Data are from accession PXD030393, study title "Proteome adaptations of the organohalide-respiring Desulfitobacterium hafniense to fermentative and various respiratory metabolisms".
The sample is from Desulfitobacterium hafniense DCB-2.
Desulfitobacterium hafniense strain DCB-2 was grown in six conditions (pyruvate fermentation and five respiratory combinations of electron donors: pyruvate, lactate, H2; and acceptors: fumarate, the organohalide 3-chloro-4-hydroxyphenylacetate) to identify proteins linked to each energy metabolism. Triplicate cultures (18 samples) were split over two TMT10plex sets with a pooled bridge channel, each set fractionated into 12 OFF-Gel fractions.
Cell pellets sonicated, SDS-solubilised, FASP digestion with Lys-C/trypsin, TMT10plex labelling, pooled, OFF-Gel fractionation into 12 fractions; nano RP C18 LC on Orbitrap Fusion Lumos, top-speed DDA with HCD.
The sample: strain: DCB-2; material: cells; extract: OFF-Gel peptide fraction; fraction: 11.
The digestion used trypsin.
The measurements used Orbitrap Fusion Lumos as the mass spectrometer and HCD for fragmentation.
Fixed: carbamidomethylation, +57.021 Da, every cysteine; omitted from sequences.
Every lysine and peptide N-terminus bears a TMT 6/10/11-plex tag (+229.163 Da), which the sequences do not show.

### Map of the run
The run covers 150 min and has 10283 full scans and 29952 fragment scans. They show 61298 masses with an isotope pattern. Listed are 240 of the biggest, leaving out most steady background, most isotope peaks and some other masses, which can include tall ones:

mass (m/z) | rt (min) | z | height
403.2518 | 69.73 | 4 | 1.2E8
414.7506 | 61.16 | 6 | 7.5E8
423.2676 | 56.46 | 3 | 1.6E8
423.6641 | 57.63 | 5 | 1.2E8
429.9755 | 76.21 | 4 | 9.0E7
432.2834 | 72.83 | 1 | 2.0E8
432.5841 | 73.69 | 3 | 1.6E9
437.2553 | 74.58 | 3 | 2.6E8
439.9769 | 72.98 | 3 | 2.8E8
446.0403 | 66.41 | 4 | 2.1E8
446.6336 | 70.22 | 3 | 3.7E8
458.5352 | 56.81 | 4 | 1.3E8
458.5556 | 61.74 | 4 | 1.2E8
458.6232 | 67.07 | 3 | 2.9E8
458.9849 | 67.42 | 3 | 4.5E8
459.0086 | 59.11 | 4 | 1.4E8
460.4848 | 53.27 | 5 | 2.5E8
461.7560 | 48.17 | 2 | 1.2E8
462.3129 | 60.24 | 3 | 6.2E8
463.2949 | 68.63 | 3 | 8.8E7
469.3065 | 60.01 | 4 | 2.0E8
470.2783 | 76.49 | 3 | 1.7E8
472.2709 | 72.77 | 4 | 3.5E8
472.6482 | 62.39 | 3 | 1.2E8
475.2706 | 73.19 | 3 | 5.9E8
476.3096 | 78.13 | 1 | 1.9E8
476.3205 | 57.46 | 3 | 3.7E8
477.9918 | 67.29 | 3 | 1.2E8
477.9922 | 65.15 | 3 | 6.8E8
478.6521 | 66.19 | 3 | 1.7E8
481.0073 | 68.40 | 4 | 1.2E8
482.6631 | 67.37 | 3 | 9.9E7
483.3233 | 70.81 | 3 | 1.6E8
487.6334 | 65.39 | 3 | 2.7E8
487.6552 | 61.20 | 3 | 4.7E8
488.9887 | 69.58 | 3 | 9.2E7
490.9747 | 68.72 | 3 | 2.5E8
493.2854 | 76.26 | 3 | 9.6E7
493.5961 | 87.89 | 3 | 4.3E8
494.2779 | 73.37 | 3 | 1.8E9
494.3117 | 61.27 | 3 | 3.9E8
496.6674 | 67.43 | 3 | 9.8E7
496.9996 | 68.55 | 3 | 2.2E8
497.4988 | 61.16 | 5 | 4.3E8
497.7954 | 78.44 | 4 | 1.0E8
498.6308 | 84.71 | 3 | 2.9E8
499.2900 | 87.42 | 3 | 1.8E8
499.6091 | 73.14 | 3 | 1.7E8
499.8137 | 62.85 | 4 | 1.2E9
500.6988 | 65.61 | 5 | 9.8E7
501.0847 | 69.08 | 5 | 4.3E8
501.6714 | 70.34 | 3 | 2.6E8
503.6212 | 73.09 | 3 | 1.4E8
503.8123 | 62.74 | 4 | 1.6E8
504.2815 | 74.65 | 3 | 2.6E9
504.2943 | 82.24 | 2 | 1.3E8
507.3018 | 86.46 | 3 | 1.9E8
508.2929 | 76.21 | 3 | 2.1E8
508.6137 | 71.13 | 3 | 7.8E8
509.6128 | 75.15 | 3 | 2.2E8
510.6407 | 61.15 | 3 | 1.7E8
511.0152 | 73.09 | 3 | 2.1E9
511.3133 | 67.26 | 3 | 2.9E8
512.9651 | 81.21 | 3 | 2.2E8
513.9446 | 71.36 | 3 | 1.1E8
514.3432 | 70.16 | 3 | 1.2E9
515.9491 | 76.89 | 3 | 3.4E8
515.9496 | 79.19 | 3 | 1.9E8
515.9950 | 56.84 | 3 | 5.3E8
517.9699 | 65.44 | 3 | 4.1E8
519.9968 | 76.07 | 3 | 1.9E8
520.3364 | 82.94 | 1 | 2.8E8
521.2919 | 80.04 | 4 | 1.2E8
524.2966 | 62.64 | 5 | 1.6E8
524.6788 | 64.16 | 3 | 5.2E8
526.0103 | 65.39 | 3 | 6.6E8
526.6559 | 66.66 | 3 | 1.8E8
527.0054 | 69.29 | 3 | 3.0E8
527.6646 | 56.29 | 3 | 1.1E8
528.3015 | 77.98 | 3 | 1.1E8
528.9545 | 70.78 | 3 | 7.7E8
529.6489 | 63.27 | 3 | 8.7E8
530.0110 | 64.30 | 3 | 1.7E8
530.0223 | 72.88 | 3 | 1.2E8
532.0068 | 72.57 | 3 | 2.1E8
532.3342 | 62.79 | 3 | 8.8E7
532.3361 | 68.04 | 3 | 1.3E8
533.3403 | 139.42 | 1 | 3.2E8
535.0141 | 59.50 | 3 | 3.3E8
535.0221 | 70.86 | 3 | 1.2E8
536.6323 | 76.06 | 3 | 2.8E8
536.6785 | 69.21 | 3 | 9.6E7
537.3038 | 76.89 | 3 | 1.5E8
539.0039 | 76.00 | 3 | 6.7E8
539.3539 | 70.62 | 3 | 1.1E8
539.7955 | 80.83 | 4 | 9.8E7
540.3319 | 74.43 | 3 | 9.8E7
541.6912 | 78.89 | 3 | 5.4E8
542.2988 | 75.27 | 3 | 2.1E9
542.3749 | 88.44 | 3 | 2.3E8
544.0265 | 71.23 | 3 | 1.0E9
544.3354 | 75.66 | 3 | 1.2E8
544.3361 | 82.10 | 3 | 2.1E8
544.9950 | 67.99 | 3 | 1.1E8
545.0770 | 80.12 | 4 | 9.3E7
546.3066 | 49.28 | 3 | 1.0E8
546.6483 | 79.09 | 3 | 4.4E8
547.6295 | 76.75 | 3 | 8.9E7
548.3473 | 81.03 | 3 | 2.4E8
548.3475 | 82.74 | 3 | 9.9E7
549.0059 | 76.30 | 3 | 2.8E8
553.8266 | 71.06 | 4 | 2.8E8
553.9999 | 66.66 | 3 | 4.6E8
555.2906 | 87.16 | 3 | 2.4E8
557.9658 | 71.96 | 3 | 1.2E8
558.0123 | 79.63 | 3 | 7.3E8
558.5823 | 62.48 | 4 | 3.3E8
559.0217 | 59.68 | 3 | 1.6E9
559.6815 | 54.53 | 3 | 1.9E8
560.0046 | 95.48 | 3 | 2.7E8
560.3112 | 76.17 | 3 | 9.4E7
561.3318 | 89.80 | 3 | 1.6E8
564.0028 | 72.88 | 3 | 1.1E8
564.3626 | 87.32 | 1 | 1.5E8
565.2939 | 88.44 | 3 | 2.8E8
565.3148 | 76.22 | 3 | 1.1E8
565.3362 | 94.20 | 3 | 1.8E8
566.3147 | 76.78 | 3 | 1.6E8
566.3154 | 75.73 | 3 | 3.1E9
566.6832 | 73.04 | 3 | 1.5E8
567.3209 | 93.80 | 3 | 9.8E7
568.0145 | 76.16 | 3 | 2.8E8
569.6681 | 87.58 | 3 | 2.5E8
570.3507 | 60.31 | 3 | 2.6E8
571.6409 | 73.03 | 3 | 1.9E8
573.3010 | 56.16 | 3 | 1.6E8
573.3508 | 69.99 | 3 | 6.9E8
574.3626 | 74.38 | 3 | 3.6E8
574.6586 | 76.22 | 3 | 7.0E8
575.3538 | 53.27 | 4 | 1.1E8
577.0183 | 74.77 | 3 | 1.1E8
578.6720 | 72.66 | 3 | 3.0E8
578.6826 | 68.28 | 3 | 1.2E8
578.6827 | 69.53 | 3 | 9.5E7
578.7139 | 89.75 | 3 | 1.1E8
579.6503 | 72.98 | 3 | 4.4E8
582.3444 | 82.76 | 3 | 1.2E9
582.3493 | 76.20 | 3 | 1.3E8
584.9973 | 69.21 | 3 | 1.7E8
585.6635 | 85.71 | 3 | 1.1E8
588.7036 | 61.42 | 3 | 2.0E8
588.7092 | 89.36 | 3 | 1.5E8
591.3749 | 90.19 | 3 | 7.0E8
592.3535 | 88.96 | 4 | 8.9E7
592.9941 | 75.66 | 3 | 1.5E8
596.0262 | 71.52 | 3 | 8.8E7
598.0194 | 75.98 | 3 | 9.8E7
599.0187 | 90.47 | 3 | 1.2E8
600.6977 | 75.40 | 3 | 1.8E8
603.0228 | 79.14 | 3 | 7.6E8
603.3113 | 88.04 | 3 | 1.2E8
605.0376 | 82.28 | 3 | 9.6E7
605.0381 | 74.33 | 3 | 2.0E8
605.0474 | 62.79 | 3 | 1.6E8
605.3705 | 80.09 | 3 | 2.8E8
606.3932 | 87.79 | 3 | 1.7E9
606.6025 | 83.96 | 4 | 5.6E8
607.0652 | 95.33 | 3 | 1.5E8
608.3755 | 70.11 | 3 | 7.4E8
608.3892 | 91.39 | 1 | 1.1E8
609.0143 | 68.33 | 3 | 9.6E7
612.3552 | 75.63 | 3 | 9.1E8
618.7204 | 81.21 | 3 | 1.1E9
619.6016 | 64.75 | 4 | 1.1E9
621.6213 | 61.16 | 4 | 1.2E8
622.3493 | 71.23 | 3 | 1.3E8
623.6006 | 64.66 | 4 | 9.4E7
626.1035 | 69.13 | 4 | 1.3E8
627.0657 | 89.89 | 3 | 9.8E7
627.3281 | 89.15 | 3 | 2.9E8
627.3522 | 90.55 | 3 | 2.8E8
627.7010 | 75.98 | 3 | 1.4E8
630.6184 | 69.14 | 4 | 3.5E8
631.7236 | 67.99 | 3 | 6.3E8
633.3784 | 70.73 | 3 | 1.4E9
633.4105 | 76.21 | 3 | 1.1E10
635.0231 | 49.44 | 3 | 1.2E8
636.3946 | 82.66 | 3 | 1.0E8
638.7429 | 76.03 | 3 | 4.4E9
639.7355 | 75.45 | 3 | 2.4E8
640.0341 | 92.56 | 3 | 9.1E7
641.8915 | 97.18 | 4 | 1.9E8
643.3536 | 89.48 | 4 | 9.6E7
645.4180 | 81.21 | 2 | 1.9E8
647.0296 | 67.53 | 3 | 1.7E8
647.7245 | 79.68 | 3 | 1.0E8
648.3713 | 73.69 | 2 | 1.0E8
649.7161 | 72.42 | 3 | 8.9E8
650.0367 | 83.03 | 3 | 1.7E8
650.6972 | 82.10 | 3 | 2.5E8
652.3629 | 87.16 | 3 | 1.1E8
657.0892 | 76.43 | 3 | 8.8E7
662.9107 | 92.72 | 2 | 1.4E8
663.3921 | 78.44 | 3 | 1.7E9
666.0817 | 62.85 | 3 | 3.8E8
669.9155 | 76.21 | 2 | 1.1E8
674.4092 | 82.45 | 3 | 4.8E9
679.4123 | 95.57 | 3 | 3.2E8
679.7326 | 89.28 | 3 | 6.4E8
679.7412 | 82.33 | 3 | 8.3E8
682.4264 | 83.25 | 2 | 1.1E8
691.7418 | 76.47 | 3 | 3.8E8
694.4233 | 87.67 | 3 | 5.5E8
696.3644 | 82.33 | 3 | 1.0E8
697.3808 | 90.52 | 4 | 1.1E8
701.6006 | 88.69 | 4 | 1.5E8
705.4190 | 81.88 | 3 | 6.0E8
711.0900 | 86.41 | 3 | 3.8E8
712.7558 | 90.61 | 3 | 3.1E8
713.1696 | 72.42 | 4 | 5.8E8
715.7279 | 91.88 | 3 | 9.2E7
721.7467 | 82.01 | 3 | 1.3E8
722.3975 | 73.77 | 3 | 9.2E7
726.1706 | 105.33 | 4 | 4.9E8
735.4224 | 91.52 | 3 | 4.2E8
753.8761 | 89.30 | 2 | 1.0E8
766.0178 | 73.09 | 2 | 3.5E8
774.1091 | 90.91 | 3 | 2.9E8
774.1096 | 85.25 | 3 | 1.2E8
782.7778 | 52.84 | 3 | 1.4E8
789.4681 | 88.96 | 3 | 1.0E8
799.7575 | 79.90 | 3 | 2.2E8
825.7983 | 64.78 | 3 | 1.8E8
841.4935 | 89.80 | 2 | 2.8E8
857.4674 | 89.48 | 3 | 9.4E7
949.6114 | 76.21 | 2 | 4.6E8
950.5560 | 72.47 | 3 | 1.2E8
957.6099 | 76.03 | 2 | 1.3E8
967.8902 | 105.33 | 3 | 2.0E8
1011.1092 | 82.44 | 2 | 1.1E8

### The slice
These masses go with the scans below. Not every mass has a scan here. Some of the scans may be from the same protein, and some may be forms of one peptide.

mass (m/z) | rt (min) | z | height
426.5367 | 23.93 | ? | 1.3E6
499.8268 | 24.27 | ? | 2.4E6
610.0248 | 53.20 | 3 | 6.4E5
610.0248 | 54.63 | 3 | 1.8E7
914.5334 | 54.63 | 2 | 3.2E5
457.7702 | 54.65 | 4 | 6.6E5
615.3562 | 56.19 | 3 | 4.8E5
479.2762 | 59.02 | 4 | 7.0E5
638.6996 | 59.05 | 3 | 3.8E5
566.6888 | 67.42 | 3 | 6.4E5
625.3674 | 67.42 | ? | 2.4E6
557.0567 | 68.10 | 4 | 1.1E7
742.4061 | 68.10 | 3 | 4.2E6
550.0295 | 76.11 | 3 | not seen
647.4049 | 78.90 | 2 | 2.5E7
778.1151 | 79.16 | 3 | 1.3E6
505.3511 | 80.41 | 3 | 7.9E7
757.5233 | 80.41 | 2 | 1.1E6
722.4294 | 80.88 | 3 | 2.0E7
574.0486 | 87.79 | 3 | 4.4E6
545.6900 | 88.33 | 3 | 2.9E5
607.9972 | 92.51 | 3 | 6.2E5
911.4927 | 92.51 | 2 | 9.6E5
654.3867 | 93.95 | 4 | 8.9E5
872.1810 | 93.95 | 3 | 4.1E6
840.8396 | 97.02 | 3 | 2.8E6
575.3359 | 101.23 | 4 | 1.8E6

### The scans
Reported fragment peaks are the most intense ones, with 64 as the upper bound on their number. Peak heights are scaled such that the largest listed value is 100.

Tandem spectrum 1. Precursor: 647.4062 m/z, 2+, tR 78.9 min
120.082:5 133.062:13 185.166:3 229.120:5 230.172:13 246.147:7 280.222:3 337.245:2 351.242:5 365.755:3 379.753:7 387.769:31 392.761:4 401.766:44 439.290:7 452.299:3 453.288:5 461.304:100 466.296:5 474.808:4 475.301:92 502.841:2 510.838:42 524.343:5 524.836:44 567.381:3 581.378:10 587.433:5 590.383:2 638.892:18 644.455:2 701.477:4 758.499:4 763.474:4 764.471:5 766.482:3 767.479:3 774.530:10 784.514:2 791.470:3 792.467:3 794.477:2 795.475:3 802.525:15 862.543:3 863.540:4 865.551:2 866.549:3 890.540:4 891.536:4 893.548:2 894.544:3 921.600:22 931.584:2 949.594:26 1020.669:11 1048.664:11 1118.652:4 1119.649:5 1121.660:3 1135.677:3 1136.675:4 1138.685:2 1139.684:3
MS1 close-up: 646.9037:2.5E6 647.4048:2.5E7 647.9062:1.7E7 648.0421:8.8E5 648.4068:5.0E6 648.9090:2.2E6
Proposed peptide: KGGTFVLN (confidence 0.99)
Source protein: Pyruvate:ferredoxin oxidoreductase (Dhaf_0054, B8FY18)
Peak assignments:
120.082 → imm F
133.062 → y1
229.120 → y2-NH3
230.172 → tag ion
246.147 → y2
392.761 → b4-H2O++
401.766 → b4++
466.296 → b5-H2O++
475.301 → b5++
524.836 → b6++
581.378 → b7++
587.433 → b1
638.892 → prec-NH3++
644.455 → b2
701.477 → b3
774.530 → a4
784.514 → b4-H2O
802.525 → b4
921.600 → a5
931.584 → b5-H2O
949.594 → b5
1020.669 → a6
1048.664 → b6

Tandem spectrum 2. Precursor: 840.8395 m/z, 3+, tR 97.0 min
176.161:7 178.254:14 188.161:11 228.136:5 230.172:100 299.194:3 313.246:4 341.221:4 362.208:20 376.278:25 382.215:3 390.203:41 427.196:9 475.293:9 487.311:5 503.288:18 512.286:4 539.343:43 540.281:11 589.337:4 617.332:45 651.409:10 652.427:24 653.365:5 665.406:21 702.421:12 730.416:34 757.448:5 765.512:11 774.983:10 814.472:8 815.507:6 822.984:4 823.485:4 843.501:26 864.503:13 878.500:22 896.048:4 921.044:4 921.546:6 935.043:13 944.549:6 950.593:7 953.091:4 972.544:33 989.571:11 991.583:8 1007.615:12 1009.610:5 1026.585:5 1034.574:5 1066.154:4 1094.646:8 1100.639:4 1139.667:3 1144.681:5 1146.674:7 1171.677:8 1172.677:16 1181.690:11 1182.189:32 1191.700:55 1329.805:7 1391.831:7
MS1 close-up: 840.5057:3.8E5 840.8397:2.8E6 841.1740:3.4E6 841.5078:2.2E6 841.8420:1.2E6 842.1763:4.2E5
Proposed peptide: CINLLEKPSGGQIIYK (confidence 0.99)
Source protein: ABC transporter related (Dhaf_2298, B8FT95)
Peak assignments:
228.136 → int(IN)
230.172 → tag ion
341.221 → int(INL)
362.208 → a1
376.278 → y1
390.203 → b1
427.196 → int(PSGGQ)
475.293 → a2
487.311 → int(EK)
503.288 → b2
539.343 → y2
540.281 → int(PSGGQI)
589.337 → a3
617.332 → b3
652.427 → y3
665.406 → b7++
702.421 → a4
730.416 → b4
757.448 → b9++
765.512 → y4
774.983 → y10++
814.472 → b11++
815.507 → a5
843.501 → b5
878.500 → b12++
896.048 → y12++
935.043 → b13++
944.549 → a6
950.593 → y6
972.544 → b6
991.583 → b14++
1007.615 → y7
1009.610 → y14++
1066.154 → y15++
1094.646 → y8
1191.700 → y9
1329.805 → b7

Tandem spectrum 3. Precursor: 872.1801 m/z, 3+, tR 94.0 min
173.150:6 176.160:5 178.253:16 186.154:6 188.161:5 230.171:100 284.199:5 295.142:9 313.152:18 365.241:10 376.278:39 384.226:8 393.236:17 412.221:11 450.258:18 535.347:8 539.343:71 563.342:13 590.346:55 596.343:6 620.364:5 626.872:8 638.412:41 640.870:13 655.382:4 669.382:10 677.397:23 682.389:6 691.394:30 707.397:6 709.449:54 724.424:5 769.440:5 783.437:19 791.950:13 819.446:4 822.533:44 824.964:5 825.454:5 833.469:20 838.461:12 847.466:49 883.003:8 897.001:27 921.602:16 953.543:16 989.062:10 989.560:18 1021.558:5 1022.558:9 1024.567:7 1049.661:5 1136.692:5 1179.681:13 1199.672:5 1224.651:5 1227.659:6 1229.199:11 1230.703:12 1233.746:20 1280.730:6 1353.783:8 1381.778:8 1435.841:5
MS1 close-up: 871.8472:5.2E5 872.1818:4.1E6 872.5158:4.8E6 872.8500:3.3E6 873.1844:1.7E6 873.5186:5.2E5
Proposed peptide: YGLGSKDTTPSQVLAVYK (confidence 0.99)
Source protein: Pyruvate:ferredoxin oxidoreductase (Dhaf_0054, B8FY18)
Peak assignments:
230.171 → tag ion
284.199 → int(VLA)
295.142 → int(PSQ-H2O)
313.152 → int(PSQ)
365.241 → a1
376.278 → y1
393.236 → b1
412.221 → int(PSQV)
450.258 → b2
535.347 → a3
539.343 → y2
563.342 → b3
590.346 → b7++
596.343 → int(PSQVLA)
620.364 → b4
638.412 → y3
640.870 → b8++
682.389 → b9-H2O++
691.394 → b9++
707.397 → b5
709.449 → y4
783.437 → b11++
822.533 → y5
838.461 → b12-H2O++
847.466 → b12++
897.001 → b13++
921.602 → y6
953.543 → b14++
989.062 → b15++
989.560 → b15++ isotope
1049.661 → y7
1136.692 → y8
1179.681 → b7
1233.746 → y9
1280.730 → b8
1353.783 → a9
1381.778 → b9
1435.841 → y11

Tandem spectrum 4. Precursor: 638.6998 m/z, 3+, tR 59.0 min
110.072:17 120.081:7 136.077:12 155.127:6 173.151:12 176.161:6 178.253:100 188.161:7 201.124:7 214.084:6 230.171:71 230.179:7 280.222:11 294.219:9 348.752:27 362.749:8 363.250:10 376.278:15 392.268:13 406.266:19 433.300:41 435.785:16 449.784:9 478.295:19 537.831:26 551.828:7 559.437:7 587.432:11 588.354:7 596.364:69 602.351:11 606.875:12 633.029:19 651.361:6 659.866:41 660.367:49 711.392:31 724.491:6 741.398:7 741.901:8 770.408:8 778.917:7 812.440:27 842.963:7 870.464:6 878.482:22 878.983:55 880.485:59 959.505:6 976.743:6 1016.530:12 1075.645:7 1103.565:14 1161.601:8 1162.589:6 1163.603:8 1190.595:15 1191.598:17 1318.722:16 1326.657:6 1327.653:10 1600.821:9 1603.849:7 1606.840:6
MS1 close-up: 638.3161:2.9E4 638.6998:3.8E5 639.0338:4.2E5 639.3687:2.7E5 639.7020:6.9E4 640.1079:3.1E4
Proposed peptide: KHSSGFTDYGK (confidence 0.99)
Source protein: VWA containing CoxE family protein (Dhaf_2760, B8FWH3)
Peak assignments:
110.072 → imm H
120.081 → imm F
136.077 → imm Y
230.171 → tag ion
294.219 → b1++
362.749 → b2++
376.278 → y1
406.266 → b3++
433.300 → y2
449.784 → b4++
478.295 → b5++
551.828 → b6++
559.437 → a1
587.432 → b1
596.364 → y3
602.351 → b7++
633.029 → prec-NH3+++
659.866 → b8++
660.367 → b8++ isotope
711.392 → y4
724.491 → b2
741.398 → b9++
741.901 → b9++ isotope
812.440 → y5
959.505 → y6
1016.530 → y7
1103.565 → y8
1190.595 → y9
1191.598 → y9 isotope
1318.722 → b8
1327.653 → y10

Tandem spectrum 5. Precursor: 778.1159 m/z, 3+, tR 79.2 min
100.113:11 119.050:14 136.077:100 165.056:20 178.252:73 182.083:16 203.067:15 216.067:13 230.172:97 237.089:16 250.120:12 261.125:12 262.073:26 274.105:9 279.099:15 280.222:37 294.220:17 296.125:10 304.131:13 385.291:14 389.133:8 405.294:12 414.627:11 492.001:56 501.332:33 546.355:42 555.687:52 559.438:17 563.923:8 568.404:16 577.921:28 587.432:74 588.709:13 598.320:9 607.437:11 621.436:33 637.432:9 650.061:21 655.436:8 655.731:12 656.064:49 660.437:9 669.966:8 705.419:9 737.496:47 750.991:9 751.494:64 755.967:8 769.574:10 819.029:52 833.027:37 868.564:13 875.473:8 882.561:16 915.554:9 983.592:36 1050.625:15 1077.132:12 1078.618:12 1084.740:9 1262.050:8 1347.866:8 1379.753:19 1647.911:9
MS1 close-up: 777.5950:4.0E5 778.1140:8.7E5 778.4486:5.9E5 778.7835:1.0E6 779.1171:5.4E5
Proposed peptide: KPIKSPYYVSDANY (confidence 0.99)
Source protein: Pyruvate:ferredoxin oxidoreductase (Dhaf_0054, B8FY18)
Peak assignments:
136.077 → imm Y
182.083 → y1
230.172 → tag ion
274.105 → int(SDA)
279.099 → y2-NH3
294.220 → b1++
296.125 → y2
559.438 → a1
568.404 → int(PIK)
577.921 → b4++
587.432 → b1
621.436 → b5++
655.436 → int(PIKS)
669.966 → b6++
705.419 → int(KSPY)
751.494 → b7++
769.574 → a3
833.027 → b8++
882.561 → b9++
915.554 → int(PIKSPY)
983.592 → b11++

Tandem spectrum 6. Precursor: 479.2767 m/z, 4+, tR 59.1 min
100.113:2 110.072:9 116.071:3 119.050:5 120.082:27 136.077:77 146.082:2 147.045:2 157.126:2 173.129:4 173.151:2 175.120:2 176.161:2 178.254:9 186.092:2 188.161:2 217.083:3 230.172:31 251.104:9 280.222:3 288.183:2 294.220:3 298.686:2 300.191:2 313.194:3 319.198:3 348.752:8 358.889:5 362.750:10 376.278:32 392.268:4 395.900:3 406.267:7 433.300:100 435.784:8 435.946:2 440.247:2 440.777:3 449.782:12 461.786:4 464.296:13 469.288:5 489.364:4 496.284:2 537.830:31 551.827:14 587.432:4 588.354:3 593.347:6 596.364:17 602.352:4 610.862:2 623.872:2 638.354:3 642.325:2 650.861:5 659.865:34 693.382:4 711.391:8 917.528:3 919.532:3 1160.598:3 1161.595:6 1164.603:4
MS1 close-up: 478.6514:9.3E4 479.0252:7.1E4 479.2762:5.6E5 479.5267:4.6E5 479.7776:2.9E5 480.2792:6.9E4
Same neutral mass as scan 4, in a different charge state and at about the same time. Shared peaks include that scan's b4++, b6++, b7++, b8++, y1, y2, y3 and y4.
Proposed peptide: KHSSGFTDYGK (confidence 0.99)
Source protein: VWA containing CoxE family protein (Dhaf_2760, B8FWH3)
Peak assignments:
110.072 → imm H
120.082 → imm F
136.077 → imm Y
217.083 → int(TD)
230.172 → tag ion
294.220 → b1++
298.686 → y3++
300.191 → b4+++
319.198 → b5+++
362.750 → b2++
376.278 → y1
406.267 → b3++
433.300 → y2
440.247 → b8+++
440.777 → b4-H2O++
449.782 → b4++
469.288 → b5-H2O++
551.827 → b6++
587.432 → b1
593.347 → b7-H2O++
596.364 → y3
602.352 → b7++
650.861 → b8-H2O++
659.865 → b8++
693.382 → y4-H2O
711.391 → y4

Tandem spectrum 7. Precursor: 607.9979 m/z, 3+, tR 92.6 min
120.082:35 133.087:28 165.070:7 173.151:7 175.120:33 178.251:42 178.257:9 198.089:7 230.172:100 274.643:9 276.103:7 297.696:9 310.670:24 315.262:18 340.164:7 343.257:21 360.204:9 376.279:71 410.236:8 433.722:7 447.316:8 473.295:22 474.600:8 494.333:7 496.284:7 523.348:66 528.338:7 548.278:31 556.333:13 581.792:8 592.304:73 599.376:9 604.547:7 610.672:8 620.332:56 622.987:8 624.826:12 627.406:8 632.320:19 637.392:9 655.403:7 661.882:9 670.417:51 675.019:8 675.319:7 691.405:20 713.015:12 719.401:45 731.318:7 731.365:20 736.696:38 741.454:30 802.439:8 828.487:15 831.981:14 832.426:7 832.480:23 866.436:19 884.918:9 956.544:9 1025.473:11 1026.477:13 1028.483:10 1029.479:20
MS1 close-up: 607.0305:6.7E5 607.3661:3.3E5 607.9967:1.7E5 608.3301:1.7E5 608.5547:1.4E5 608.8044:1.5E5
Proposed peptide: INM(diox)VM(ox)QSAFFK (confidence 0.90)
Source protein: Pyruvate:ferredoxin oxidoreductase (Dhaf_0054, B8FY18)
Peak assignments:
120.082 → imm F
230.172 → tag ion
315.262 → a1
343.257 → b1
376.279 → y1
523.348 → y2
620.332 → b3
670.417 → y3
691.405 → a4
719.401 → b4
731.365 → y10-H2O++
741.454 → y4
802.439 → b5-CH4SO
828.487 → y5
866.436 → b5
956.544 → y6

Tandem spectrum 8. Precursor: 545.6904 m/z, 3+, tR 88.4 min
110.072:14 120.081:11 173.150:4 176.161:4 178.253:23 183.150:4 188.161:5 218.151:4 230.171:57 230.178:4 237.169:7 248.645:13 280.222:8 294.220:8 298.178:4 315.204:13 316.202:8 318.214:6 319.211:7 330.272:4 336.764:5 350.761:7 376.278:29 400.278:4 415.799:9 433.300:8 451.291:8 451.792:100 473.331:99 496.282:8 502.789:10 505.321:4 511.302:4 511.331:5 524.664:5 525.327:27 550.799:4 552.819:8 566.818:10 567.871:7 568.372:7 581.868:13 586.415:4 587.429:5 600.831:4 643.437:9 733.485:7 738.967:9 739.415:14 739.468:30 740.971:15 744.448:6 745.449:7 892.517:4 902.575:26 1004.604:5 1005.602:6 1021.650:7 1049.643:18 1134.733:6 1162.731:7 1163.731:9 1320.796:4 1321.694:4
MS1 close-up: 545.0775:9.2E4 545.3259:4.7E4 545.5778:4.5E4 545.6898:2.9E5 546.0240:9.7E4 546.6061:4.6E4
Proposed peptide: KISDFIPK (confidence 0.99)
Source protein: FAD-dependent pyridine nucleotide-disulphide oxidoreductase (Dhaf_0854, B8FX31)
Peak assignments:
120.081 → imm F
230.171 → tag ion
237.169 → y2++
294.220 → b1++
350.761 → b2++
376.278 → y1
451.792 → b4++
473.331 → y2
525.327 → b5++
581.868 → b6++
586.415 → y3
587.429 → b1
733.485 → y4
902.575 → b4
1021.650 → a5
1049.643 → b5
1134.733 → a6
1162.731 → b6
1163.731 → b6 isotope

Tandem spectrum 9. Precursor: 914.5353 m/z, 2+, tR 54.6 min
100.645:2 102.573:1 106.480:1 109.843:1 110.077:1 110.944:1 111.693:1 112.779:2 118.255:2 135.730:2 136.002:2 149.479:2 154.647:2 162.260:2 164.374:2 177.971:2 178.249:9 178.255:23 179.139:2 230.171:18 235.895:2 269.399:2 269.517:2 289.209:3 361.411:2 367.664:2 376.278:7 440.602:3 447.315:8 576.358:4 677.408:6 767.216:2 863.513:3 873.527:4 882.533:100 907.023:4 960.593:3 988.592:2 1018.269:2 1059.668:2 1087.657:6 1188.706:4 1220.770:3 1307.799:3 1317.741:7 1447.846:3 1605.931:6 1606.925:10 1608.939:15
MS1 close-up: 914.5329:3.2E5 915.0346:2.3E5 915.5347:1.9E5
Proposed peptide: SGM(ox)SKSVTEAK (confidence 0.90)
Source protein: Pyruvate:ferredoxin oxidoreductase (Dhaf_0054, B8FY18)
Peak assignments:
230.171 → tag ion
289.209 → a1
376.278 → y1
447.315 → y2
576.358 → y3
677.408 → y4
863.513 → y6
882.533 → prec-CH4SO++
988.592 → b6-CH4SO
1087.657 → b7-CH4SO
1188.706 → b8-CH4SO
1220.770 → y7
1307.799 → y8
1317.741 → b9-CH4SO

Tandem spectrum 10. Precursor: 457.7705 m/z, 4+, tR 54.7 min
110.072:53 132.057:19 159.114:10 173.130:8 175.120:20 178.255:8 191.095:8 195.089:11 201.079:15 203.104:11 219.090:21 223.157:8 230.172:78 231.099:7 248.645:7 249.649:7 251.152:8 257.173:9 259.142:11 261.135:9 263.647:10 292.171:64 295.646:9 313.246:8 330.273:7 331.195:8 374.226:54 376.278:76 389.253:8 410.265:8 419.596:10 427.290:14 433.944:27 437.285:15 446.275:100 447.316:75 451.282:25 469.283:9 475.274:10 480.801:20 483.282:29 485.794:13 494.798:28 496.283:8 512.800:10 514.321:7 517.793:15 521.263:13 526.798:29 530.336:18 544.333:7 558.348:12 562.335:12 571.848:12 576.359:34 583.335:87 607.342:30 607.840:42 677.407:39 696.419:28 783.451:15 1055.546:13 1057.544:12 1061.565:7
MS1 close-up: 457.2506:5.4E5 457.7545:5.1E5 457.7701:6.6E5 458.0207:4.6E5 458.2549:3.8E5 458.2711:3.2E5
Same neutral mass as scan 9, in a different charge state and at about the same time. The peaks in common include that scan's y1, y2, y3 and y4.
Proposed peptide: SGM(ox)SKSVTEAK (confidence 0.98)
Source protein: Pyruvate:ferredoxin oxidoreductase (Dhaf_0054, B8FY18)
Peak assignments:
230.172 → tag ion
374.226 → b2
376.278 → y1
447.316 → y2
483.282 → b5++
517.793 → b6-H2O++
521.263 → b3
526.798 → b6++
558.348 → y3-H2O
576.359 → y3
677.407 → y4

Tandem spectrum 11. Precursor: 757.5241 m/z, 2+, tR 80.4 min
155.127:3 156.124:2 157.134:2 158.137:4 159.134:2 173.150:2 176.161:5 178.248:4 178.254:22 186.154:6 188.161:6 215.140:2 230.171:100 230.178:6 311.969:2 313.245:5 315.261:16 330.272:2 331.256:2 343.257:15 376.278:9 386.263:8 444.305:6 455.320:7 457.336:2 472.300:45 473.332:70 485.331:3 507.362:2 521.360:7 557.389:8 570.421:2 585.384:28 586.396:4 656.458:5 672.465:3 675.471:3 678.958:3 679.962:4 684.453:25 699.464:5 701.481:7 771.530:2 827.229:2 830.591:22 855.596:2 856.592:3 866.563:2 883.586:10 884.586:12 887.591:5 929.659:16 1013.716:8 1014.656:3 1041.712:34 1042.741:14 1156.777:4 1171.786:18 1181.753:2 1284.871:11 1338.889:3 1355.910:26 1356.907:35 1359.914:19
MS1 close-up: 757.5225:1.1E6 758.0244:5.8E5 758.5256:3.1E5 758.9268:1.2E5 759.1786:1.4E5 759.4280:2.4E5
Proposed peptide: IEIVKPK (confidence 0.99)
Source protein: Type III pantothenate kinase (coaX, B8FZE5)
Peak assignments:
230.171 → tag ion
315.261 → a1
343.257 → b1
376.278 → y1
444.305 → a2
455.320 → y2-H2O
457.336 → int(VK)
472.300 → b2
473.332 → y2
521.360 → b5++
557.389 → a3
570.421 → int(IVK)
585.384 → b3
586.396 → y6++
656.458 → a4
684.453 → b4
699.464 → int(EIVK)
830.591 → y3
929.659 → y4
1013.716 → a5
1041.712 → b5
1042.741 → y5
1171.786 → y6

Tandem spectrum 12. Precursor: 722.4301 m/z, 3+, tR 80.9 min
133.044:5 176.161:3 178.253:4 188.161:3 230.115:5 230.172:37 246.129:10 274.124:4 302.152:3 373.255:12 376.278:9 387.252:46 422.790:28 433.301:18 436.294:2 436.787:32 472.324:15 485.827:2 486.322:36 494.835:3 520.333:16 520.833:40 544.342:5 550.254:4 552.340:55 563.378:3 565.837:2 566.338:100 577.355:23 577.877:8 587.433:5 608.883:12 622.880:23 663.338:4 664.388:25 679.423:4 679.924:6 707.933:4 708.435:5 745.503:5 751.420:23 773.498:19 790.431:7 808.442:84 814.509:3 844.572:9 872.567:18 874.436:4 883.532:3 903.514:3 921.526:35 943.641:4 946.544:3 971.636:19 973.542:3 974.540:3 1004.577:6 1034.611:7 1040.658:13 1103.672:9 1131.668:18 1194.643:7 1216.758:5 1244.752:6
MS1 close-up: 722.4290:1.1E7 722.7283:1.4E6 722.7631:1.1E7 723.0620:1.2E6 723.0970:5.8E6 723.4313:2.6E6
Proposed peptide: KGEVVCIIGSSGSGK (confidence 0.99)
Source protein: ABC transporter related (Dhaf_2298, B8FT95)
Peak assignments:
133.044 → imm C(cam)
230.172 → tag ion
246.129 → int(CI-CO)
274.124 → int(CI)
376.278 → y1
387.252 → b3++
433.301 → y2
436.787 → b4++
486.322 → b5++
520.333 → y3
566.338 → b6++
577.355 → y4
587.433 → b1
622.880 → b7++
664.388 → y5
679.423 → b8++
679.924 → b8++ isotope
707.933 → b9++
708.435 → b9++ isotope
745.503 → a3
751.420 → y6
773.498 → b3
790.431 → y7-H2O
808.442 → y7
844.572 → a4
872.567 → b4
903.514 → y8-H2O
921.526 → y8
943.641 → a5
971.636 → b5
1034.611 → y9
1103.672 → a6
1131.668 → b6
1194.643 → y10
1216.758 → a7
1244.752 → b7

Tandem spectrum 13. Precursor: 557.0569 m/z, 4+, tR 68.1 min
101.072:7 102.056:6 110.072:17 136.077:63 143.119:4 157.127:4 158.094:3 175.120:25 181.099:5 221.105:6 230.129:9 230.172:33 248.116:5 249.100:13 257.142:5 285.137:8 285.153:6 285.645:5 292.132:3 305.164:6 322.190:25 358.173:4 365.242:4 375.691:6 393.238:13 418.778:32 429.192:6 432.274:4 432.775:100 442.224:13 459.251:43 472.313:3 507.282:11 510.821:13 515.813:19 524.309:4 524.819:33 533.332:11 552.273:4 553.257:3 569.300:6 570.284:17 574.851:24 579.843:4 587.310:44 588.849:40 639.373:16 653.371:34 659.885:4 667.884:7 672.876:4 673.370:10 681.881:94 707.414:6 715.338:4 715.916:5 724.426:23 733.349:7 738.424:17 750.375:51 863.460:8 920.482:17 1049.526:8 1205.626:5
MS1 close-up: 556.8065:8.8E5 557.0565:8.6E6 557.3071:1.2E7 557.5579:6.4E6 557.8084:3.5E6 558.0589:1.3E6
Proposed peptide: YNKPSQEGLYQHFR (confidence 0.99)
Source protein: 4-hydroxy-tetrahydrodipicolinate synthase (dapA, B8FQY8)
Peak assignments:
101.072 → imm Q
102.056 → imm E
110.072 → imm H
136.077 → imm Y
158.094 → y1-NH3
175.120 → y1
230.129 → y3++
230.172 → tag ion
257.142 → int(HF-CO)
285.137 → int(HF)
285.645 → y4-NH3++
292.132 → int(YQ)
305.164 → y2-NH3
322.190 → y2
365.242 → a1
375.691 → y5++
393.238 → b1
429.192 → int(YQH)
432.775 → b3++
442.224 → y3-NH3
459.251 → y3
472.313 → int(NK)
507.282 → b2
515.813 → b5-H2O++
524.819 → b5++
569.300 → y4-H2O
570.284 → y4-NH3
579.843 → b6-H2O++
587.310 → y4
588.849 → b6++
653.371 → b7++
672.876 → b8-H2O++
673.370 → b8-NH3++
681.881 → b8++
733.349 → y5-NH3
738.424 → b9++
750.375 → y5
863.460 → y6
920.482 → y7
1049.526 → y8

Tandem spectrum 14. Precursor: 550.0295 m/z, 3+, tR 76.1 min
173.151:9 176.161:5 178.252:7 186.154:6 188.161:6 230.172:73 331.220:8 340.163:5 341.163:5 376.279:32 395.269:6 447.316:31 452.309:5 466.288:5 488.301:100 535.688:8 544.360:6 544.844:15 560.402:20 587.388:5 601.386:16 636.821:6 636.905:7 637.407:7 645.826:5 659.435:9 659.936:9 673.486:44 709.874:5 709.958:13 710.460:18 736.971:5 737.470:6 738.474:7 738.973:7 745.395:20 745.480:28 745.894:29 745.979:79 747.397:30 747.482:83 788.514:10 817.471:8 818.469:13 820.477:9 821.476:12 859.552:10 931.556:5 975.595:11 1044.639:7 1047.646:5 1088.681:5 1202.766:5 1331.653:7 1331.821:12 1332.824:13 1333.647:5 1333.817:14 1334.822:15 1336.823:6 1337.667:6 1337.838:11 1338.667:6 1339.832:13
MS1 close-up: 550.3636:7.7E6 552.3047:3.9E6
Proposed peptide: TTKADLLAK (confidence 0.99)
Source protein: ATP synthase subunit alpha (atpA, B8FZ36)
Peak assignments:
230.172 → tag ion
331.220 → b1
376.279 → y1
395.269 → b3++
447.316 → y2
488.301 → b5++
544.360 → prec-NH3+++
544.844 → b6++
560.402 → y3
601.386 → b7++
636.905 → b8++
637.407 → b8++ isotope
659.435 → y8++
659.936 → y8++ isotope
673.486 → y4
788.514 → y5
859.552 → y6
975.595 → b5
1088.681 → b6

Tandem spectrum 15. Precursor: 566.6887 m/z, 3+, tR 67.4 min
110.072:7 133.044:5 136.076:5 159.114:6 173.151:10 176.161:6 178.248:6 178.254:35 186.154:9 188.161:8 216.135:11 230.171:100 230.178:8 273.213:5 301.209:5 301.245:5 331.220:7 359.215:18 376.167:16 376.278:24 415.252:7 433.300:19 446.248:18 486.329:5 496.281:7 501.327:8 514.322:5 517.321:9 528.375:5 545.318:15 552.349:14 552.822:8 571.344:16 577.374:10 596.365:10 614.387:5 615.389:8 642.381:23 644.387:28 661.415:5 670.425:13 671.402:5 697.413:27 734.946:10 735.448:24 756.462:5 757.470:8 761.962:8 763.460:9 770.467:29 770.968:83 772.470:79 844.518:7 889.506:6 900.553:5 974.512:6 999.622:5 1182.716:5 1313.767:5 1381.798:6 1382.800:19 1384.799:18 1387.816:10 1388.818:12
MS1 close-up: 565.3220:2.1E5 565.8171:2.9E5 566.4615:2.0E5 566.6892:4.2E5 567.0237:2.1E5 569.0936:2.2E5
Proposed peptide: ESVVKTYGK (confidence 0.99)
Source protein: Pyruvate:ferredoxin oxidoreductase (Dhaf_0054, B8FY18)
Peak assignments:
136.076 → imm Y
230.171 → tag ion
331.220 → a1
359.215 → b1
376.278 → y1
433.300 → y2
446.248 → b2
501.327 → b5++
517.321 → a3
545.318 → b3
577.374 → y6++
596.365 → y3
644.387 → b4
661.415 → y8-H2O++
670.425 → y8++
697.413 → y4

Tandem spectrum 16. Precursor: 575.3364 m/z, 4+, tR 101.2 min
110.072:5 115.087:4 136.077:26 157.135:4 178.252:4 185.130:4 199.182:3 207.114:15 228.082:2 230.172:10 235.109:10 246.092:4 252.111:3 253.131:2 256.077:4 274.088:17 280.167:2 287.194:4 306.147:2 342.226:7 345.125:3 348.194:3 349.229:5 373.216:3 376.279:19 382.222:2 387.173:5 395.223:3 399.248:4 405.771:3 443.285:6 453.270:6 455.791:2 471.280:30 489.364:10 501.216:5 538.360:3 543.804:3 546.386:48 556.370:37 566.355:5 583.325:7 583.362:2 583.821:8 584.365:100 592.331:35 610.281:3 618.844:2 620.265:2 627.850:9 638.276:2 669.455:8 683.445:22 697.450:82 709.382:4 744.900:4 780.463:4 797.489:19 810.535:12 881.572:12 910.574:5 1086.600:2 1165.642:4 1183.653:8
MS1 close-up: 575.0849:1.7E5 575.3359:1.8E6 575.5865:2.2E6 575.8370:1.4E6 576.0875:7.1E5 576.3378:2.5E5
Proposed peptide: GPSIIIAYAP(ox)CINHGLK (confidence 0.75)
Source protein: Pyruvate:ferredoxin oxidoreductase (Dhaf_0054, B8FY18), if the peptide is right
Peak assignments:
110.072 → imm H
136.077 → imm Y
157.135 → int(IA-CO)
185.130 → int(IA)
207.114 → int(AY-CO)
230.172 → tag ion
235.109 → int(AY)
246.092 → int(P(ox)C-CO)
252.111 → int(NH)
274.088 → int(P(ox)C)
287.194 → b1
306.147 → int(AYA)
342.226 → y4++
345.125 → int(AP(ox)C)
348.194 → int(IAY)
376.279 → y1
387.173 → int(P(ox)CI)
395.223 → y8+++
399.248 → y5++
443.285 → a3
453.270 → b3-H2O
455.791 → y6++
471.280 → b3
489.364 → y2
501.216 → int(P(ox)CIN)
546.386 → y3
556.370 → a4
566.355 → b4-H2O
583.821 → y8-NH3++
584.365 → b4
592.331 → y8++
627.850 → y9++
638.276 → int(P(ox)CINH)
669.455 → a5
683.445 → y4
697.450 → b5
709.382 → y10++
744.900 → y11++
780.463 → y5-NH3
797.489 → y5
810.535 → b6
881.572 → b7
910.574 → y6
1183.653 → y8

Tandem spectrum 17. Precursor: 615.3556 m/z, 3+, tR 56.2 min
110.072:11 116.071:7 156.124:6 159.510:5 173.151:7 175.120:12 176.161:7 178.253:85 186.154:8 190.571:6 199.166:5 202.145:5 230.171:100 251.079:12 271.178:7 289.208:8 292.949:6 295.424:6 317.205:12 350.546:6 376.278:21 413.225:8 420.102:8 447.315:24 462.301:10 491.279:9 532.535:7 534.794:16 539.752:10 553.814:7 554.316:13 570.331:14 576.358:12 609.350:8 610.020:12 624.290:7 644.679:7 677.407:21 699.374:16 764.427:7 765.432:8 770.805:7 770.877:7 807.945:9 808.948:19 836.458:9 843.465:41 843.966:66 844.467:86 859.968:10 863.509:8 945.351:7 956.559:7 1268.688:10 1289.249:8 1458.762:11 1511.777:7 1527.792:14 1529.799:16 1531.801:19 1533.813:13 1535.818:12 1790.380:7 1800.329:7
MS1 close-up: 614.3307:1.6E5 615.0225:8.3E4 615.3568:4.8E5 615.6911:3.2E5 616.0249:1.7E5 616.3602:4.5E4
Relative to scan 9, this peptide measures about 15.99 Da heavier. Recurring here: that scan's y1, y2, y3, y4 and y6.
Proposed peptide: SGM(diox)SKSVTEAK (confidence 0.90)
Source protein: Pyruvate:ferredoxin oxidoreductase (Dhaf_0054, B8FY18)
Peak assignments:
230.171 → tag ion
289.208 → a1
317.205 → b1
376.278 → y1
447.315 → y2
491.279 → b5++
534.794 → b6++
576.358 → y3
609.350 → prec-H2O+++
624.290 → b4
677.407 → y4
699.374 → b9++
764.427 → y10++
863.509 → y6
1268.688 → b8

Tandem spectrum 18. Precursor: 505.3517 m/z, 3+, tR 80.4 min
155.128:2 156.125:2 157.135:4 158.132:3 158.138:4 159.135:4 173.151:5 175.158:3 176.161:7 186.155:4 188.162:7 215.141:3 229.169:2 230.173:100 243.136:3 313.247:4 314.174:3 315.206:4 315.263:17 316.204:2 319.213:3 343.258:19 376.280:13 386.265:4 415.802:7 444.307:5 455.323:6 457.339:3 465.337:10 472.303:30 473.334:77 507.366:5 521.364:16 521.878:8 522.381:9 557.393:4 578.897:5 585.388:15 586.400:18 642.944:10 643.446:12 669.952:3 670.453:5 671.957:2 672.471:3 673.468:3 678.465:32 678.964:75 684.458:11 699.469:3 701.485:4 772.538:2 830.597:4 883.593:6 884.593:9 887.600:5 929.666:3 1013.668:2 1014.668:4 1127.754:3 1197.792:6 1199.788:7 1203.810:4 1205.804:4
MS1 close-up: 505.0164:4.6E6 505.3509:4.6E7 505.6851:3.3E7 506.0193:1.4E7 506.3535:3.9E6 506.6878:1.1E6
The same neutral mass as scan 11, in a different charge state and at about the same time. Shared peaks include that scan's b3, b4, b5++, y1, y2, y3, y4 and y6++.
Proposed peptide: IEIVKPK (confidence 0.99)
Source protein: Type III pantothenate kinase (coaX, B8FZE5)
Peak assignments:
230.173 → tag ion
315.263 → a1
343.258 → b1
376.280 → y1
415.802 → y3++
444.307 → a2
455.323 → y2-H2O
465.337 → y4++
472.303 → b2
473.334 → y2
521.364 → b5++
521.878 → y5++
522.381 → y5++ isotope
557.393 → a3
585.388 → b3
586.400 → y6++
684.458 → b4
699.469 → int(EIVK)
830.597 → y3
929.666 → y4

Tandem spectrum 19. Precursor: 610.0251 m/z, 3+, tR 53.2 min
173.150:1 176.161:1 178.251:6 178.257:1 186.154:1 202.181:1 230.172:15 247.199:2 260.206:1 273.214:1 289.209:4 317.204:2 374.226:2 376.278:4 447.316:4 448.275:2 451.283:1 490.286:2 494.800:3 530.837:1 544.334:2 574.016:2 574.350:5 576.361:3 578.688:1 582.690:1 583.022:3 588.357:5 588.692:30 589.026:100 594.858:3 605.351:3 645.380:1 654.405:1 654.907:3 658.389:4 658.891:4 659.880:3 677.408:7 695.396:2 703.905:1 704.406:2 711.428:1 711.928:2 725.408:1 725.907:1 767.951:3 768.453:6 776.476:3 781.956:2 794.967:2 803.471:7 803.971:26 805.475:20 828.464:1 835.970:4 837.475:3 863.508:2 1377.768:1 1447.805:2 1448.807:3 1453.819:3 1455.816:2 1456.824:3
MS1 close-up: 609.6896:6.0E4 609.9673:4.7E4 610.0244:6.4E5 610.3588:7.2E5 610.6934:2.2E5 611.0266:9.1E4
The same neutral mass as scan 10, in a different charge state. The peaks in common include that scan's b2, y1, y2, y3 and y4.
Proposed peptide: SGM(ox)SKSVTEAK (confidence 0.90)
Source protein: Pyruvate:ferredoxin oxidoreductase (Dhaf_0054, B8FY18)
Peak assignments:
230.172 → tag ion
289.209 → a1
317.204 → b1
374.226 → b2
376.278 → y1
447.316 → y2
576.361 → y3
588.692 → prec-CH4SO+++
654.405 → y8++
677.408 → y4
776.476 → y5
863.508 → y6

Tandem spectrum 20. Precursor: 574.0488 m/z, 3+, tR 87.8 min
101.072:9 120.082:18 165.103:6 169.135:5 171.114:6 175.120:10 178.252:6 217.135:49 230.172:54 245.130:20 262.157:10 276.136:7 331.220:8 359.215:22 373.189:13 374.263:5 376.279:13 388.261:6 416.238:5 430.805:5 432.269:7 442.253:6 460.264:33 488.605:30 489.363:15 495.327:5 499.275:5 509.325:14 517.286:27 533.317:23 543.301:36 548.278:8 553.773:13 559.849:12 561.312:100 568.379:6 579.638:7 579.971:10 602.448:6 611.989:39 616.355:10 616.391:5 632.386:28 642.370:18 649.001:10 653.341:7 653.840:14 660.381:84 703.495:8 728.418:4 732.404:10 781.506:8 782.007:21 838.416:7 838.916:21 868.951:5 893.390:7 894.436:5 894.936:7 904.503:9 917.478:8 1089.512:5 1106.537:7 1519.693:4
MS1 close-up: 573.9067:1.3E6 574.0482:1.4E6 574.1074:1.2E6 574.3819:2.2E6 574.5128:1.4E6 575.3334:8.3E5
Proposed peptide: KSTLETILK (confidence 0.90)
Source protein: Alkyl hydroperoxide reductase/ Thiol specific antioxidant/ Mal allergen (Dhaf_2283, B8FSV3)
Peak assignments:
230.172 → tag ion
376.279 → y1
388.261 → b3++
489.363 → y2
509.325 → b5++
559.849 → b6++
602.448 → y3
616.391 → b7++
703.495 → y4

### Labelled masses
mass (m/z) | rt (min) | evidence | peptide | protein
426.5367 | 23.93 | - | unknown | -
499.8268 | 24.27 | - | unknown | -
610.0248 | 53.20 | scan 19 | SGM(ox)SKSVTEAK | Pyruvate:ferredoxin oxidoreductase (B8FY18)
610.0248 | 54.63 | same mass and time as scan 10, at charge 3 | SGM(ox)SKSVTEAK | Pyruvate:ferredoxin oxidoreductase (B8FY18)
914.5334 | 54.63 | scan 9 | SGM(ox)SKSVTEAK | Pyruvate:ferredoxin oxidoreductase (B8FY18)
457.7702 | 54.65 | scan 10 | SGM(ox)SKSVTEAK | Pyruvate:ferredoxin oxidoreductase (B8FY18)
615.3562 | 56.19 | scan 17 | SGM(diox)SKSVTEAK | Pyruvate:ferredoxin oxidoreductase (B8FY18)
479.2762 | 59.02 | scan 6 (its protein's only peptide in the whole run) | KHSSGFTDYGK | VWA containing CoxE family protein (B8FWH3) (rests on one peptide)
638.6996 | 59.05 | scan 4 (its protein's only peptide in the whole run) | KHSSGFTDYGK | VWA containing CoxE family protein (B8FWH3) (rests on one peptide)
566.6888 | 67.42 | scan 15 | ESVVKTYGK | Pyruvate:ferredoxin oxidoreductase (B8FY18)
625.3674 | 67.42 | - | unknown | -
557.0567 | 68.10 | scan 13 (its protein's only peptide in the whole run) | YNKPSQEGLYQHFR | dapA (rests on one peptide)
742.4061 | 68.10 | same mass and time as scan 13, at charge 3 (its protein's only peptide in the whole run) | YNKPSQEGLYQHFR | dapA (rests on one peptide)
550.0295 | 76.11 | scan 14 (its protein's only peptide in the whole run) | TTKADLLAK | atpA (rests on one peptide)
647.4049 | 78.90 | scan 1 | KGGTFVLN | Pyruvate:ferredoxin oxidoreductase (B8FY18)
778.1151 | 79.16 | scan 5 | KPIKSPYYVSDANY | Pyruvate:ferredoxin oxidoreductase (B8FY18)
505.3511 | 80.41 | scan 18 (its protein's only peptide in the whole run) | IEIVKPK | coaX (rests on one peptide)
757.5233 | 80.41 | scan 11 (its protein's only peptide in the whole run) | IEIVKPK | coaX (rests on one peptide)
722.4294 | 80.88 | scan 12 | KGEVVCIIGSSGSGK | ABC transporter related (B8FT95)
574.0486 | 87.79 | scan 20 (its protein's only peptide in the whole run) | KSTLETILK | Alkyl hydroperoxide reductase/ Thiol specific antioxidant/ Mal allergen (B8FSV3) (rests on one peptide)
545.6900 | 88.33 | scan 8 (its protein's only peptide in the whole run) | KISDFIPK | FAD-dependent pyridine nucleotide-disulphide oxidoreductase (B8FX31) (rests on one peptide)
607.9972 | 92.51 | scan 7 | INM(diox)VM(ox)QSAFFK | Pyruvate:ferredoxin oxidoreductase (B8FY18)
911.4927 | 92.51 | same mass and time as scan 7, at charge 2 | INM(diox)VM(ox)QSAFFK | Pyruvate:ferredoxin oxidoreductase (B8FY18)
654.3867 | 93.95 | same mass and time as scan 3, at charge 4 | YGLGSKDTTPSQVLAVYK | Pyruvate:ferredoxin oxidoreductase (B8FY18)
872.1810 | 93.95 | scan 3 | YGLGSKDTTPSQVLAVYK | Pyruvate:ferredoxin oxidoreductase (B8FY18)
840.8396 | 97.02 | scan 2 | CINLLEKPSGGQIIYK | ABC transporter related (B8FT95)
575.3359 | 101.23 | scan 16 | GPSIIIAYAP(ox)CINHGLK (uncertain) | Pyruvate:ferredoxin oxidoreductase (B8FY18), if the peptide is right

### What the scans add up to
- Scans 1, 3, 5, 7, 9, 10, 15, 17 and 19: 6 peptides of Pyruvate:ferredoxin oxidoreductase (Dhaf_0054, B8FY18). These scans cover residues 361-378, 471-484, 504-511, 556-566, 582-590 and 1082-1092 of its 1176 residues. Scan 16 may belong here too.
- Scans 2 and 12: 2 peptides of ABC transporter related (Dhaf_2298, B8FT95). These scans cover residues 29-43 and 49-64 of its 247 residues.